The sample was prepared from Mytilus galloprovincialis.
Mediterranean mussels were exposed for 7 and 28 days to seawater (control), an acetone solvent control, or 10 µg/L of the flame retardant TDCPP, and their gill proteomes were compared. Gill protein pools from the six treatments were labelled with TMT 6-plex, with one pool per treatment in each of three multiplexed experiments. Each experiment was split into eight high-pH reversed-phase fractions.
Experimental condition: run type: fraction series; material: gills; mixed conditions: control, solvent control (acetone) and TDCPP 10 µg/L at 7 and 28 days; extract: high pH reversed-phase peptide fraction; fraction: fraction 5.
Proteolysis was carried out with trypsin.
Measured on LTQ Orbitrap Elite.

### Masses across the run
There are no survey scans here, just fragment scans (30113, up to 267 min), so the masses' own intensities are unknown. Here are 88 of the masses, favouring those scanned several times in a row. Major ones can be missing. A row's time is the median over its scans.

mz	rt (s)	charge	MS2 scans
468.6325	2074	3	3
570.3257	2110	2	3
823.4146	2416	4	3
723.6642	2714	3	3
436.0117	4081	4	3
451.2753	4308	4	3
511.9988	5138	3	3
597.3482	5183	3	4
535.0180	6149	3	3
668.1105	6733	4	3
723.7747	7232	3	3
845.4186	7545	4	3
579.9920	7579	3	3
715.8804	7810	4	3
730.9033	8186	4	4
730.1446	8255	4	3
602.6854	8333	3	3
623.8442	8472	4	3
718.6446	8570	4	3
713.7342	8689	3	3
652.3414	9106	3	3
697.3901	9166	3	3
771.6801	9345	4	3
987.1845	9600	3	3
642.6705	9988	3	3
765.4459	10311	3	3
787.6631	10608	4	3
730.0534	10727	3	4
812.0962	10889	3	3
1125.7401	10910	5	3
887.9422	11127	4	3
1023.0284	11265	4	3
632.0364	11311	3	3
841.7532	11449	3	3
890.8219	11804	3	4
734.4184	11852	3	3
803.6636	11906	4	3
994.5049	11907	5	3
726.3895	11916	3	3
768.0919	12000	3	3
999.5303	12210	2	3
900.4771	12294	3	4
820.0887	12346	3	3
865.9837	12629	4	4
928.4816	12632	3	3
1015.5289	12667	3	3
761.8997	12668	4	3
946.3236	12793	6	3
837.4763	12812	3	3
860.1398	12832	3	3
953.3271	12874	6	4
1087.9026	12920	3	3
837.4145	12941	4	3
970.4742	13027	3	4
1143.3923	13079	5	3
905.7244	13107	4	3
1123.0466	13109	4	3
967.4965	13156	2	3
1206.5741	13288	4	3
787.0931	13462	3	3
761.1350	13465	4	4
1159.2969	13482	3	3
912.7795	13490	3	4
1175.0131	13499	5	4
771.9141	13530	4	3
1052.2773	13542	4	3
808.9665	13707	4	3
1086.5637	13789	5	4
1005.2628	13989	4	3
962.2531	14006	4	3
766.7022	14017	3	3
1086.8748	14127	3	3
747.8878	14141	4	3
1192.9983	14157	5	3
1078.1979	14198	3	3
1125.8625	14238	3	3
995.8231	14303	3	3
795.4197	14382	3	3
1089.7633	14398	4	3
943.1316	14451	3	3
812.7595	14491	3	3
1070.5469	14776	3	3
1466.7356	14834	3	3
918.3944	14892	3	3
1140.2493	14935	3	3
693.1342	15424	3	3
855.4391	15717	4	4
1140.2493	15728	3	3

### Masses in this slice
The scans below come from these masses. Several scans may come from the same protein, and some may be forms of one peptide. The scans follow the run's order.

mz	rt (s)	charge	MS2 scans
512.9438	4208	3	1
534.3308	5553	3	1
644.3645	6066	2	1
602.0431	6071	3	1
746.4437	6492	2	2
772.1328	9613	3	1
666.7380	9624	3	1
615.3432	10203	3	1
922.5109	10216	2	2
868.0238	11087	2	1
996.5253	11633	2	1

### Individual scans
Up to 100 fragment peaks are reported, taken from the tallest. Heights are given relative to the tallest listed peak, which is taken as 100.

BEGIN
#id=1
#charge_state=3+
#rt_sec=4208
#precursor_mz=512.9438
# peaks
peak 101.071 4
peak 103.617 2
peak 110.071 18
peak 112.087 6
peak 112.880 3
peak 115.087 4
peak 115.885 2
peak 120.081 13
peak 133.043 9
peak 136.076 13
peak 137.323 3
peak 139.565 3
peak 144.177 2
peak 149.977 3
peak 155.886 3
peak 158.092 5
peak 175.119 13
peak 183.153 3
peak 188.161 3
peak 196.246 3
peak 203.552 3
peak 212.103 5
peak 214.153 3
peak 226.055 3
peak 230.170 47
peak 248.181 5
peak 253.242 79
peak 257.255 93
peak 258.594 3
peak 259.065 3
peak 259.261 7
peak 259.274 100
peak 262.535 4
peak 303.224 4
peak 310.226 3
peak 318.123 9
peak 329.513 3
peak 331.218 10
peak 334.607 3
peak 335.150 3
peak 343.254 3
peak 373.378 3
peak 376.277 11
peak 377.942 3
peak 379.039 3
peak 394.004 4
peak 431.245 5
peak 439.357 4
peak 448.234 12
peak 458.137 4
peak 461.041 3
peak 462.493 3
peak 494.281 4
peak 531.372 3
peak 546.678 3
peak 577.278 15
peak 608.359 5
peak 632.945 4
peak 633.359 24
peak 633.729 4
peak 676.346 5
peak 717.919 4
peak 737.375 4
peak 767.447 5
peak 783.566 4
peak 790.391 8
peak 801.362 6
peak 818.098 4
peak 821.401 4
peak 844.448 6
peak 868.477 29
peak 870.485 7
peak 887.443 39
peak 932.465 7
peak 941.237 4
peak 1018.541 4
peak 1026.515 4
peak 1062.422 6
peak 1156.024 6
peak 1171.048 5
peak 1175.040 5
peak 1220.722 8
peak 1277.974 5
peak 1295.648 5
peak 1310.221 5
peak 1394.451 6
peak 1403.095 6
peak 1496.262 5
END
Putative IDs:
#1 (tmt)-TYRPNVELC(cam)R, 99%
Source protein: Tektin (MGAL_10B039022, A0A8B6CY60)
Peak assignments: immonium R-17 = 112.087, immonium C(cam) = 133.043, immonium Y = 136.076, y1-17 = 158.092, y1 = 175.119, tag ion = 230.170, a1 = 303.224, y2-17 = 318.123, b1 = 331.218, y2 = 335.150, b5(2+) = 431.245, y3 = 448.234, b2 = 494.281, y4 = 577.278, b3-17 = 633.359, y5 = 676.346, y6 = 790.391, b5-17 = 844.448, y7 = 887.443, y8-17 = 1026.515

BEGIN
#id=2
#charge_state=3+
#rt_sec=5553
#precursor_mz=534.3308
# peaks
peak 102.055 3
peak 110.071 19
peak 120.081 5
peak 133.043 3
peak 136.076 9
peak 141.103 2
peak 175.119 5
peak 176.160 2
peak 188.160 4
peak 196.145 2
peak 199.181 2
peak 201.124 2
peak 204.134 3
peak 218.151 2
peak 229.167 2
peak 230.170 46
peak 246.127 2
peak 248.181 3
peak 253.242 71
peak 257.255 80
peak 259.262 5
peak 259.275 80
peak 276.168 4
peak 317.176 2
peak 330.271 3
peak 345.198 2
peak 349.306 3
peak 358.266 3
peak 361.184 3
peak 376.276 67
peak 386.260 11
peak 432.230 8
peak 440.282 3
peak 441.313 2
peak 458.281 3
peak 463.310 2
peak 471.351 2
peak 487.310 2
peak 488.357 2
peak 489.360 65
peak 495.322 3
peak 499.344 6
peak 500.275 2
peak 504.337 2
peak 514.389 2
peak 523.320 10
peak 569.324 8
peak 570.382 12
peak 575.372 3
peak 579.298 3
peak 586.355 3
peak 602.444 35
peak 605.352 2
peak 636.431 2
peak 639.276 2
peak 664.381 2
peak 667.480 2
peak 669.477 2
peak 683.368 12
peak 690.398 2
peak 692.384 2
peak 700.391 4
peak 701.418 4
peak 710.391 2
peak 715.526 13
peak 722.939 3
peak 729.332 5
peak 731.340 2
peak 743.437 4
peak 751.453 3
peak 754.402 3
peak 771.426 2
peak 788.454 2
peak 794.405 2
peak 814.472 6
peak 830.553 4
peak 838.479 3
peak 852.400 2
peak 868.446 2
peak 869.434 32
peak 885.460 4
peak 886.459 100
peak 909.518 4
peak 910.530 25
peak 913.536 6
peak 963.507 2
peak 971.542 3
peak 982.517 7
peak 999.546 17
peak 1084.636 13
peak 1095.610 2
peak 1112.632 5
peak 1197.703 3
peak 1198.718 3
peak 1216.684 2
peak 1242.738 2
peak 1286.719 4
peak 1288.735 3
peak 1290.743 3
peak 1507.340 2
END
Putative IDs:
#1 (tmt)-RAENADLLLK(tmt), 99%
Source protein: Poly [ADP-ribose] polymerase (MGAL_10B032600, A0A8B6CYA7)
Peak assignments: immonium E = 102.055, tag ion = 230.170, y4(2+) = 358.266, y1 = 376.276, b2-17 = 440.282, y2-18 = 471.351, y2 = 489.360, b7(2+) = 500.275, b3-17 = 569.324, b3 = 586.355, y3 = 602.444, b4-17 = 683.368, b4 = 700.391, y4 = 715.526, a5 = 743.437, b5-17 = 754.402, b5 = 771.426, y5 = 830.553, b6-18 = 868.446, b6-17 = 869.434, b6 = 886.459, a7 = 971.542, b7-17 = 982.517, b7 = 999.546, a8 = 1084.636, b8-17 = 1095.610, b8 = 1112.632, y9-18 = 1197.703
Likely interfering peptide: (tmt)-GVHIC(cam)LDAQK(tmt) (3+), giving b2 = 386.260, y2 = 504.337, b3 = 523.320, y3 = 575.372, y4 = 690.398, b6 = 909.518, y6 = 963.507

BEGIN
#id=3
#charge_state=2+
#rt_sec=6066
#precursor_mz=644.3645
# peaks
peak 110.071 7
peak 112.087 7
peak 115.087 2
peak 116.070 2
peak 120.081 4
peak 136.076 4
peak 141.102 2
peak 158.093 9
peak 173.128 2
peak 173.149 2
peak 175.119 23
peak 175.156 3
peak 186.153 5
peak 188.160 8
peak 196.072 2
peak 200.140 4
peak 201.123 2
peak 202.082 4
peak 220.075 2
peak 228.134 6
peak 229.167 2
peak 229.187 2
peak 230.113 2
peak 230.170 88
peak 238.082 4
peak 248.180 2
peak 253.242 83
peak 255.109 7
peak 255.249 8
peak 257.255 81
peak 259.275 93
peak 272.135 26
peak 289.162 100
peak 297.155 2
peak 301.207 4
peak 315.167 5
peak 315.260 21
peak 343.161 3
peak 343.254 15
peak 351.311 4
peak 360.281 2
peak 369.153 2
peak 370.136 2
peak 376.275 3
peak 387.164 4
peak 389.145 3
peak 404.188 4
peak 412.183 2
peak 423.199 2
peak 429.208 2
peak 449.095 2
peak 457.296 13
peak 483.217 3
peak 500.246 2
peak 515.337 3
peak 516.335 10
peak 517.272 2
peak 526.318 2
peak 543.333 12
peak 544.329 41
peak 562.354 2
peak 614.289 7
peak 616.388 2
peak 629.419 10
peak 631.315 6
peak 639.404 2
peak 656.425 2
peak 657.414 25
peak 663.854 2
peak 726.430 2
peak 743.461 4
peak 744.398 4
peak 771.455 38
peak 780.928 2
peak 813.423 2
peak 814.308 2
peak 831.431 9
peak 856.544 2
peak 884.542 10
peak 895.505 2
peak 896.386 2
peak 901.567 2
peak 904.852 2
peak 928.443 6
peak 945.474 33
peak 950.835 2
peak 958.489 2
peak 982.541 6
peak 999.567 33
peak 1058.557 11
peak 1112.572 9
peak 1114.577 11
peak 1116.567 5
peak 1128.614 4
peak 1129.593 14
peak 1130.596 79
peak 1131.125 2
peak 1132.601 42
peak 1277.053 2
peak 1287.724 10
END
Putative IDs:
#1 (tmt)-INSLNLDNR, 99%
Source protein: Tektin (MGAL_10B039022, A0A8B6CY60)
Peak assignments: immonium R-17 = 112.087, y1-17 = 158.093, y1 = 175.119, tag ion = 230.170, y2-17 = 272.135, y2 = 289.162, NSL-18 internal = 297.155, NSL internal = 315.167, a1 = 315.260, NLD internal = 343.161, b1 = 343.254, y3-17 = 387.164, y3 = 404.188, NSLN internal = 429.208, b2 = 457.296, y4-17 = 500.246, a3 = 516.335, y4 = 517.272, b3-18 = 526.318, b3 = 544.329, y5-17 = 614.289, a4 = 629.419, y5 = 631.315, b4-18 = 639.404, b4 = 657.414, a5 = 743.461, y6 = 744.398, b5 = 771.455, y7-18 = 813.423, y7 = 831.431, a6 = 856.544, b6 = 884.542, y8-17 = 928.443, y8 = 945.474, b7-17 = 982.541, b7 = 999.567, precursor = 1287.724

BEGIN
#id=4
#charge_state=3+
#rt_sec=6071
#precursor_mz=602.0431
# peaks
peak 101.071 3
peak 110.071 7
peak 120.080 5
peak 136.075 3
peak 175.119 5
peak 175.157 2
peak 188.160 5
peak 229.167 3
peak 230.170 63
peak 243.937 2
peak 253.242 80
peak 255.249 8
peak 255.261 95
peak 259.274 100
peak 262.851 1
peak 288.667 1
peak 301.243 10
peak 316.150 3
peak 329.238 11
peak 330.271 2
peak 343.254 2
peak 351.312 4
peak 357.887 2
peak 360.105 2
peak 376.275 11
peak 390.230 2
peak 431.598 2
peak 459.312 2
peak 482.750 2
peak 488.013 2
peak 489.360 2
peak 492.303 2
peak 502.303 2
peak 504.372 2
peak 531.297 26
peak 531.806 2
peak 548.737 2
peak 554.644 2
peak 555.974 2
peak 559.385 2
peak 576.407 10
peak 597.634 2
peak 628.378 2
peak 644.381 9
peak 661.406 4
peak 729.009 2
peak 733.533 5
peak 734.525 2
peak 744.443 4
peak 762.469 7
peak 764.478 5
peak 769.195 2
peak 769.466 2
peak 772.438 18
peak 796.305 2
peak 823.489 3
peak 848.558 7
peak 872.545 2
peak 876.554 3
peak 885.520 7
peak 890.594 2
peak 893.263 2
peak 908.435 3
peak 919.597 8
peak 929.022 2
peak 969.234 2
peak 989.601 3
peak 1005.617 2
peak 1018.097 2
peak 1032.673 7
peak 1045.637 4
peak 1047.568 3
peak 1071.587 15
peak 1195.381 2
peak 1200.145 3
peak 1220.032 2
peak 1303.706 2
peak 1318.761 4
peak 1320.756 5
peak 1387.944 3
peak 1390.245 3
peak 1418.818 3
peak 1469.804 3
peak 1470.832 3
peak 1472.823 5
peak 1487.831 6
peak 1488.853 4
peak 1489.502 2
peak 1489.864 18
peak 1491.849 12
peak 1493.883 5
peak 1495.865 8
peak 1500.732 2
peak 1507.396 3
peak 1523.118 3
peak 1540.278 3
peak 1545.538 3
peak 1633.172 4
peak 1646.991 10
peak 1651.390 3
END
Putative IDs:
#1 (tmt)-VSDIQIADK(tmt)K(tmt), 99%
Source protein: NF-kappa-B inhibitor zeta (MGAL_10B036012, A0A8B6CK78)
Peak assignments: immonium Q = 101.071, tag ion = 230.170, a1 = 301.243, b1 = 329.238, y1 = 376.275, b3 = 531.297, b4 = 644.381, y2 = 733.533, a5 = 744.443, b5 = 772.438, y3 = 848.558, b6 = 885.520, y4 = 919.597, y5 = 1032.673, b8 = 1071.587

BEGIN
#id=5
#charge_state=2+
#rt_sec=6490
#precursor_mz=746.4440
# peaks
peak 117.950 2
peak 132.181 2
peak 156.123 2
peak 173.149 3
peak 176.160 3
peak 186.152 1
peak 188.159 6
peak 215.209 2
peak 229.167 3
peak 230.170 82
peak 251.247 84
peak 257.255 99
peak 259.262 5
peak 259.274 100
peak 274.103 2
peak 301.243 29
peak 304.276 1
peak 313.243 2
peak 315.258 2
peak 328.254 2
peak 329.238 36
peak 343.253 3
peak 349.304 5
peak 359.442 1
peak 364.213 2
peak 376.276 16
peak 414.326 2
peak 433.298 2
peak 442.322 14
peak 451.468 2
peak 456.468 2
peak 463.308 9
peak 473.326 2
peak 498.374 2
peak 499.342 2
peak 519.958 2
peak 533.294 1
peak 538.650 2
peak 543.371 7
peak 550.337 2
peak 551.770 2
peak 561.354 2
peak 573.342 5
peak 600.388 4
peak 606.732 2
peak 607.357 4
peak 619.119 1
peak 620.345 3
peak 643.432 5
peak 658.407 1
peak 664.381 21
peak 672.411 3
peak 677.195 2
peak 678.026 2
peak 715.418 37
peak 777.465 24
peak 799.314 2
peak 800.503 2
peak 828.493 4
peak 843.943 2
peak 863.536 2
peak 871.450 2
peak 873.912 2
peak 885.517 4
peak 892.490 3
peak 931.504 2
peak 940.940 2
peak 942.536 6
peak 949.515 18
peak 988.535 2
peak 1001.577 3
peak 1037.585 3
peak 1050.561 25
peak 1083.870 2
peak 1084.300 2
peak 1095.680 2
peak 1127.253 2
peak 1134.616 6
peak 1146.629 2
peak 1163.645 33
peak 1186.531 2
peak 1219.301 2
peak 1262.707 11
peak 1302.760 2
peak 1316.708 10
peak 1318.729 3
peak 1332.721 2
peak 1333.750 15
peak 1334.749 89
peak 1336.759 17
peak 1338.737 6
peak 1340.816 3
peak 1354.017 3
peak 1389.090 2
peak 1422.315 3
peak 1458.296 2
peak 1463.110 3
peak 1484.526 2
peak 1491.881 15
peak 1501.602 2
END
Putative IDs:
#1 (tmt)-VLTGDLGGSSK(tmt), 99%
Source protein: Isocitrate dehydrogenase [NAD] subunit, mitochondrial (MGAL_10B075138, A0A8B6CIE6)
Peak assignments: tag ion = 230.170, TGD internal = 274.103, a1 = 301.243, b1 = 329.238, y1 = 376.276, a2 = 414.326, b2 = 442.322, y2 = 463.308, b3 = 543.371, y3 = 550.337, b4 = 600.388, y4 = 607.357, y5 = 664.381, b5 = 715.418, y6 = 777.465, a6 = 800.503, b6 = 828.493, b7 = 885.517, y7 = 892.490, y8-18 = 931.504, b8 = 942.536, y8 = 949.515, y9 = 1050.561, y10-17 = 1146.629, y10 = 1163.645, precursor = 1491.881

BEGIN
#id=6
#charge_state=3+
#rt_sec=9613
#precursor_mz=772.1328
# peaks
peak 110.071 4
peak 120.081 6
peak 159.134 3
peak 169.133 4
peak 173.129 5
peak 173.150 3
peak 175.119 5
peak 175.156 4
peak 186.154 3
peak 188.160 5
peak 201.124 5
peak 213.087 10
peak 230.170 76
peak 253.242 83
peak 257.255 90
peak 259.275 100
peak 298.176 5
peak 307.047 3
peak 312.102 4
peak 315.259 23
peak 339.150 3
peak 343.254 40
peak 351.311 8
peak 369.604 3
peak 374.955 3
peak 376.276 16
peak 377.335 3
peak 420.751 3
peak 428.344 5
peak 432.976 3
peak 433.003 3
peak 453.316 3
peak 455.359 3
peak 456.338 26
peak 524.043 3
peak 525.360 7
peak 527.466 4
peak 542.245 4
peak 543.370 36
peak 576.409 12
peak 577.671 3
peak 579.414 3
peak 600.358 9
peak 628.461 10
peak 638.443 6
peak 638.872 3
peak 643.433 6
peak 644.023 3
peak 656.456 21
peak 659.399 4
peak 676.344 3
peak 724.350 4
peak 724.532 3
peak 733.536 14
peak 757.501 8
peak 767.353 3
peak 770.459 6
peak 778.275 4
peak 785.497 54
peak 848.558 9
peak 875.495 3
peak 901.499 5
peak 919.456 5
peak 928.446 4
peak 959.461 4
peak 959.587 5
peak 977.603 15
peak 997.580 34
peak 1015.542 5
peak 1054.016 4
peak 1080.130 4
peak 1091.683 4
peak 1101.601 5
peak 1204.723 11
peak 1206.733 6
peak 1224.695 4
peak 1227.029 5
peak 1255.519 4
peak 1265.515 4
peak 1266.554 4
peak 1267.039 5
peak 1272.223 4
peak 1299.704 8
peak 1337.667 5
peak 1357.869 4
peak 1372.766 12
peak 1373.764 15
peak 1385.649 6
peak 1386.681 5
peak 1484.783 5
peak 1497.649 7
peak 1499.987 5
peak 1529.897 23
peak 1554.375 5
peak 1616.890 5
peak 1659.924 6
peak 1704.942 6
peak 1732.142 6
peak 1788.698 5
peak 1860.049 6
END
Putative IDs:
#1 (tmt)-LLSIEPDINLEDK(tmt)K(tmt), 99%
Source protein: Poly [ADP-ribose] polymerase (MGAL_10B032600, A0A8B6CYA7)
Peak assignments: tag ion = 230.170, a1 = 315.259, b1 = 343.254, y1 = 376.276, a2 = 428.344, b2 = 456.338, b3-18 = 525.360, b3 = 543.370, a4 = 628.461, b4-18 = 638.443, b4 = 656.456, y7(2+) = 659.399, y2 = 733.536, a5 = 757.501, b5 = 785.497, y3 = 848.558, y4-18 = 959.587, y4 = 977.603, b7 = 997.580, y6 = 1204.723, b9 = 1224.695, y9 = 1529.897
Likely interfering peptide: (tmt)-LEQIGMNPTAETYLVLHR (3+), giving y1 = 175.119, b3 = 600.358, b5 = 770.459, b6 = 901.499, b7 = 1015.542, y9 = 1101.601, y11 = 1299.704

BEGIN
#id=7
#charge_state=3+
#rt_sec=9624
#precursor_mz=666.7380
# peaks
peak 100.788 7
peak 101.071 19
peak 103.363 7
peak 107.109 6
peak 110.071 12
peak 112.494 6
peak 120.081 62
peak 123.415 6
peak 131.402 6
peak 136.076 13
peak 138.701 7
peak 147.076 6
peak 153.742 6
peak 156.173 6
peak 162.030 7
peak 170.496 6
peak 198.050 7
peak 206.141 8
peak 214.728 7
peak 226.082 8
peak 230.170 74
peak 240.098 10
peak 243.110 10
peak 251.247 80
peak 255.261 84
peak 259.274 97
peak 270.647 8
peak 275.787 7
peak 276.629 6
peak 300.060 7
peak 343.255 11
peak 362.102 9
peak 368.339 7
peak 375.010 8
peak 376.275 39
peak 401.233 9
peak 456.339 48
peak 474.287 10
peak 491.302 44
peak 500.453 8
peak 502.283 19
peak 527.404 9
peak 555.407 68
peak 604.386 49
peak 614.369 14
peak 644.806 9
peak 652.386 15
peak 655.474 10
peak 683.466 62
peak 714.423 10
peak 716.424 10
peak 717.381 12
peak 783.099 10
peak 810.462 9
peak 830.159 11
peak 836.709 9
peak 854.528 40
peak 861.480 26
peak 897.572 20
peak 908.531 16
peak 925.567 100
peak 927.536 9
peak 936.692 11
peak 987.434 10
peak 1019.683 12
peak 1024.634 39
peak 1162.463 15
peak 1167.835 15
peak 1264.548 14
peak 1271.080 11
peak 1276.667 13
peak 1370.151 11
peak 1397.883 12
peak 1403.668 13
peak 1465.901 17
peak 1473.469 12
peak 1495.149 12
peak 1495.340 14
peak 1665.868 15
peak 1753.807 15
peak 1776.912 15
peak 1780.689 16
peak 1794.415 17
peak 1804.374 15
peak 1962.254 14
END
Putative IDs:
#1 (tmt)-LLVQNGAVIEQLDK(tmt), 99%
Source protein: Poly [ADP-ribose] polymerase (MGAL_10B032600, A0A8B6CYA7)
Peak assignments: immonium Q = 101.071, tag ion = 230.170, NGA internal = 243.110, b1 = 343.255, y1 = 376.275, b2 = 456.339, y2 = 491.302, b3 = 555.407, y3 = 604.386, a4 = 655.474, b4 = 683.466, b6 = 854.528, y5 = 861.480, a7 = 897.572, b7-17 = 908.531, b7 = 925.567, b8 = 1024.634

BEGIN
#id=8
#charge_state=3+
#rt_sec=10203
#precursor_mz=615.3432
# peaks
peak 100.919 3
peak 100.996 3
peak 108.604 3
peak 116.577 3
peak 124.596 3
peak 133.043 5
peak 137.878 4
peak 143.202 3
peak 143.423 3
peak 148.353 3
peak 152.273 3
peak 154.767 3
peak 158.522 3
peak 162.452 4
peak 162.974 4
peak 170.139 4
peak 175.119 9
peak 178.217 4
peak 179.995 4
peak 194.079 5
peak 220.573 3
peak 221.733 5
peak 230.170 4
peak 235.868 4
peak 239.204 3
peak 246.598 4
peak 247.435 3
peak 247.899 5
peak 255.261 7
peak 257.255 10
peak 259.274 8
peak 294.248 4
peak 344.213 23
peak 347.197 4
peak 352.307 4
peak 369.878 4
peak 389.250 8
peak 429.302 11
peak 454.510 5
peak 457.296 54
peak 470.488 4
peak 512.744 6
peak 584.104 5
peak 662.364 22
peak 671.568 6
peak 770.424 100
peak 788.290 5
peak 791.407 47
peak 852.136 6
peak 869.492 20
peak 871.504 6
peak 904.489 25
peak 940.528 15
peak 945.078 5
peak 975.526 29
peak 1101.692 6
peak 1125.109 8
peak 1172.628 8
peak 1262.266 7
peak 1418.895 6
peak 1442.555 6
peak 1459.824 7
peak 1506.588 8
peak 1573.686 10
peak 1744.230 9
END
Putative IDs:
#1 (tmt)-NLPTDVAIEC(cam)LTLR, 99%
Source protein: Tektin (MGAL_10B039022, A0A8B6CY60)
Peak assignments: immonium C(cam) = 133.043, y1 = 175.119, tag ion = 230.170, b1 = 344.213, y3 = 389.250, a2 = 429.302, b2 = 457.296, y5 = 662.364, b5 = 770.424, y6 = 791.407, b6 = 869.492, y7 = 904.489, b7 = 940.528, y8 = 975.526

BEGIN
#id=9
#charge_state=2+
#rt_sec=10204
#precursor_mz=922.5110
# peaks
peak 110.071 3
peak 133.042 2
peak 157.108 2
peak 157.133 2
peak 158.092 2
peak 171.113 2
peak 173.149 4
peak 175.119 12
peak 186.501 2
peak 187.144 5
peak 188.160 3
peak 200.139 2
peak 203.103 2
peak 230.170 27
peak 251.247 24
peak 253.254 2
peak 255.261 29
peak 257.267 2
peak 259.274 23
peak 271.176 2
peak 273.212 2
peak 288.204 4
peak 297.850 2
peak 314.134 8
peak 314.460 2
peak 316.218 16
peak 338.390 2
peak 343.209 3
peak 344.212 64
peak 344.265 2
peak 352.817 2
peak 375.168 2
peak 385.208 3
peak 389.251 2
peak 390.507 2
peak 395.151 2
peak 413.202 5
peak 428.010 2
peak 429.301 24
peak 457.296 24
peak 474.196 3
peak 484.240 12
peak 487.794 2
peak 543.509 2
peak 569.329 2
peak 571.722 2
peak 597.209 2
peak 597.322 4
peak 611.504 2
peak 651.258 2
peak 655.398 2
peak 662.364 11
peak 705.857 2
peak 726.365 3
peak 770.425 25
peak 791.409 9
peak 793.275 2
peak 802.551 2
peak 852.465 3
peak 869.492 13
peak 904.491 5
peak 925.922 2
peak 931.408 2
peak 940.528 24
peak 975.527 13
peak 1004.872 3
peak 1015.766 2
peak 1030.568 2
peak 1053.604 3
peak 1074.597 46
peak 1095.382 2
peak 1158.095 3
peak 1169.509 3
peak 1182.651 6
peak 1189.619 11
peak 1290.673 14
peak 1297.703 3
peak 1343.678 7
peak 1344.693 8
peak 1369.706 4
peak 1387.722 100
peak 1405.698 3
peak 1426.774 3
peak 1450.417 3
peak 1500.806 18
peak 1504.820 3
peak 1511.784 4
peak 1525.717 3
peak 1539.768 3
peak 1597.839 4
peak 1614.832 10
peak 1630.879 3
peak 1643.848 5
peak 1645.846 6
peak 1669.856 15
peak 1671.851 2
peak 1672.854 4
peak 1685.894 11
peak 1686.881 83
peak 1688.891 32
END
Same neutral mass as scan 8, at another charge and at about the same time. Shared peaks include scan 8's b6, b7, y1, y3, y5, y6, y7 and y8.
Putative IDs:
#1 (tmt)-NLPTDVAIEC(cam)LTLR, 99%
Source protein: Tektin (MGAL_10B039022, A0A8B6CY60)
Peak assignments: immonium C(cam) = 133.042, y1-18 = 157.108, y1-17 = 158.092, VA internal = 171.113, y1 = 175.119, tag ion = 230.170, y2-17 = 271.176, y2 = 288.204, PTD internal = 314.134, a1 = 316.218, b1 = 344.212, C(cam)LT internal = 375.168, y3 = 389.251, PTDV internal = 413.202, a2 = 429.301, b2 = 457.296, PTDVA internal = 484.240, PTDVAI internal = 597.322, b4 = 655.398, y5 = 662.364, b5 = 770.425, y6 = 791.409, b6-17 = 852.465, b6 = 869.492, y7 = 904.491, b7 = 940.528, y8 = 975.527, b8 = 1053.604, y9 = 1074.597, b9 = 1182.651, y10 = 1189.619, y11 = 1290.673, y12-18 = 1369.706, y12 = 1387.722, y13 = 1500.806

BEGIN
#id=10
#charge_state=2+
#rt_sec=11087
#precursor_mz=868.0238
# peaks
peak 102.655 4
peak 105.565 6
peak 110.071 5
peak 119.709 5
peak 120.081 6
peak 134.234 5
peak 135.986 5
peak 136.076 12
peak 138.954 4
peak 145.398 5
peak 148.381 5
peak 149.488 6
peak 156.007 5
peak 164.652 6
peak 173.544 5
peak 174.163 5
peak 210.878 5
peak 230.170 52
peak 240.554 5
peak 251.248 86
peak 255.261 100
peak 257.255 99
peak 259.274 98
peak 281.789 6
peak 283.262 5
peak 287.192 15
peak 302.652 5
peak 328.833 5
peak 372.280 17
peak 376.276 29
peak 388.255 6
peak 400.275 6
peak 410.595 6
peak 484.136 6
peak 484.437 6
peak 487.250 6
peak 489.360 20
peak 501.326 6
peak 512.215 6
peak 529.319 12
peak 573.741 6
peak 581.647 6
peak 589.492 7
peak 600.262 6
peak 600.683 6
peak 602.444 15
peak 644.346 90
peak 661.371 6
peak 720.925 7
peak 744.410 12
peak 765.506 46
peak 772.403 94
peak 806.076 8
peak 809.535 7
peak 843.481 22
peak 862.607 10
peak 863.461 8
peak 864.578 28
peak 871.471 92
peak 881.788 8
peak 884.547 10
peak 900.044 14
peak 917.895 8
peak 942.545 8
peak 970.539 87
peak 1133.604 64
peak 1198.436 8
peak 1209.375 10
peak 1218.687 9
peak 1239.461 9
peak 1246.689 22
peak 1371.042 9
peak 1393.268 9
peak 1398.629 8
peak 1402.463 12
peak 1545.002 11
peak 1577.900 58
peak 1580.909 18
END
Putative IDs:
#1 (tmt)-GLEDQVVYLLK(tmt), 99%
Source protein: Poly [ADP-ribose] polymerase (MGAL_10B032600, A0A8B6CYA7)
Peak assignments: immonium Y = 136.076, tag ion = 230.170, b1 = 287.192, a2 = 372.280, y1 = 376.276, b2 = 400.275, y2 = 489.360, a3 = 501.326, b3 = 529.319, y3 = 602.444, b4 = 644.346, a5 = 744.410, y4 = 765.506, b5 = 772.403, a6 = 843.481, y5 = 864.578, b6 = 871.471, a7 = 942.545, b7 = 970.539, b8 = 1133.604, a9 = 1218.687, b9 = 1246.689

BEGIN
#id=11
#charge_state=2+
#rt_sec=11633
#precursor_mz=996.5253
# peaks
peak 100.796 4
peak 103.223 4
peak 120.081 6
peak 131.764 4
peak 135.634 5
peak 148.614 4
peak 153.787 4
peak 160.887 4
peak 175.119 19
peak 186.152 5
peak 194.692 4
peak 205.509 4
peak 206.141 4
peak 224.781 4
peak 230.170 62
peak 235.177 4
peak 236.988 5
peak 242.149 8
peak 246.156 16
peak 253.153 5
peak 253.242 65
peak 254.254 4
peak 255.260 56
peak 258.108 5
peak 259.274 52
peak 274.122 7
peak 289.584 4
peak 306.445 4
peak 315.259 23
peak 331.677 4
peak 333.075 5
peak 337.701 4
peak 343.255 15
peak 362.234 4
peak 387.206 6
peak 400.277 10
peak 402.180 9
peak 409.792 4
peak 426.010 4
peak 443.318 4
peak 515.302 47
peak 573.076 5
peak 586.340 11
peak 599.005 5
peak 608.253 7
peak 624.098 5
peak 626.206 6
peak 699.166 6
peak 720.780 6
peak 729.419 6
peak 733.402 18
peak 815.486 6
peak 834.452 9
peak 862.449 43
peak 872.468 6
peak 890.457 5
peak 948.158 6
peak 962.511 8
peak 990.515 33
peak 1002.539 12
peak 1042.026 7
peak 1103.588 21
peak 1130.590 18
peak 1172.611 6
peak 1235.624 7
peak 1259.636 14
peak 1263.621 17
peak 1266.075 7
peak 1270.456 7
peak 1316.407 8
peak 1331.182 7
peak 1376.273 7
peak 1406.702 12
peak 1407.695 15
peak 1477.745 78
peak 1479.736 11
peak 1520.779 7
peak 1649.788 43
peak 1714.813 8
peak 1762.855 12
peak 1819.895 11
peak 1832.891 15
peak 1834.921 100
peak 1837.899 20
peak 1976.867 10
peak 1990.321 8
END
Putative IDs:
#1 (tmt)-IGDAFEQLC(cam)LLQEAR, 99%
Source protein: Tektin (MGAL_10B039022, A0A8B6CY60)
Peak assignments: immonium F = 120.081, y1 = 175.119, tag ion = 230.170, y2 = 246.156, a1 = 315.259, b1 = 343.255, LC(cam)L internal = 387.206, b2 = 400.277, QLC(cam) internal = 402.180, b3 = 515.302, b4 = 586.340, y6 = 729.419, b5 = 733.402, a6 = 834.452, b6 = 862.449, a7 = 962.511, b7 = 990.515, y8 = 1002.539, b8 = 1103.588, y9 = 1130.590, a9 = 1235.624, y10 = 1259.636, b9 = 1263.621, y11 = 1406.702, y11 isotope = 1407.695, y12 = 1477.745, y14 = 1649.788

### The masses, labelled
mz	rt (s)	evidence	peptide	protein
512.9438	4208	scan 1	(tmt)-TYRPNVELC(cam)R	Tektin (A0A8B6CY60)
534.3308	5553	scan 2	(tmt)-RAENADLLLK(tmt)	Poly [ADP-ribose] polymerase (A0A8B6CYA7)
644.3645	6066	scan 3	(tmt)-INSLNLDNR	Tektin (A0A8B6CY60)
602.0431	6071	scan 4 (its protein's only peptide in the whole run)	(tmt)-VSDIQIADK(tmt)K(tmt)	NF-kappa-B inhibitor zeta (A0A8B6CK78) (rests on one peptide)
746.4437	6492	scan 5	(tmt)-VLTGDLGGSSK(tmt)	Isocitrate dehydrogenase [NAD] subunit, mitochondrial (A0A8B6CIE6)
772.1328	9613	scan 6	(tmt)-LLSIEPDINLEDK(tmt)K(tmt)	Poly [ADP-ribose] polymerase (A0A8B6CYA7)
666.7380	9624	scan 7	(tmt)-LLVQNGAVIEQLDK(tmt)	Poly [ADP-ribose] polymerase (A0A8B6CYA7)
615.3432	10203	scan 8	(tmt)-NLPTDVAIEC(cam)LTLR	Tektin (A0A8B6CY60)
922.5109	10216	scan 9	(tmt)-NLPTDVAIEC(cam)LTLR	Tektin (A0A8B6CY60)
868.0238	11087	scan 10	(tmt)-GLEDQVVYLLK(tmt)	Poly [ADP-ribose] polymerase (A0A8B6CYA7)
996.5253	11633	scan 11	(tmt)-IGDAFEQLC(cam)LLQEAR	Tektin (A0A8B6CY60)

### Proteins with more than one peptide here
- Scans 1, 3, 8, 9 and 11: 4 peptides of Tektin (MGAL_10B039022, A0A8B6CY60). These scans cover residues 106-119, 154-168, 321-330 and 380-388 of its 422 residues.
- Scans 2, 6, 7 and 10: 4 peptides of Poly [ADP-ribose] polymerase (MGAL_10B032600, A0A8B6CYA7). These scans cover residues 73-86, 132-141, 224-237 and 355-365 of its 1988 residues.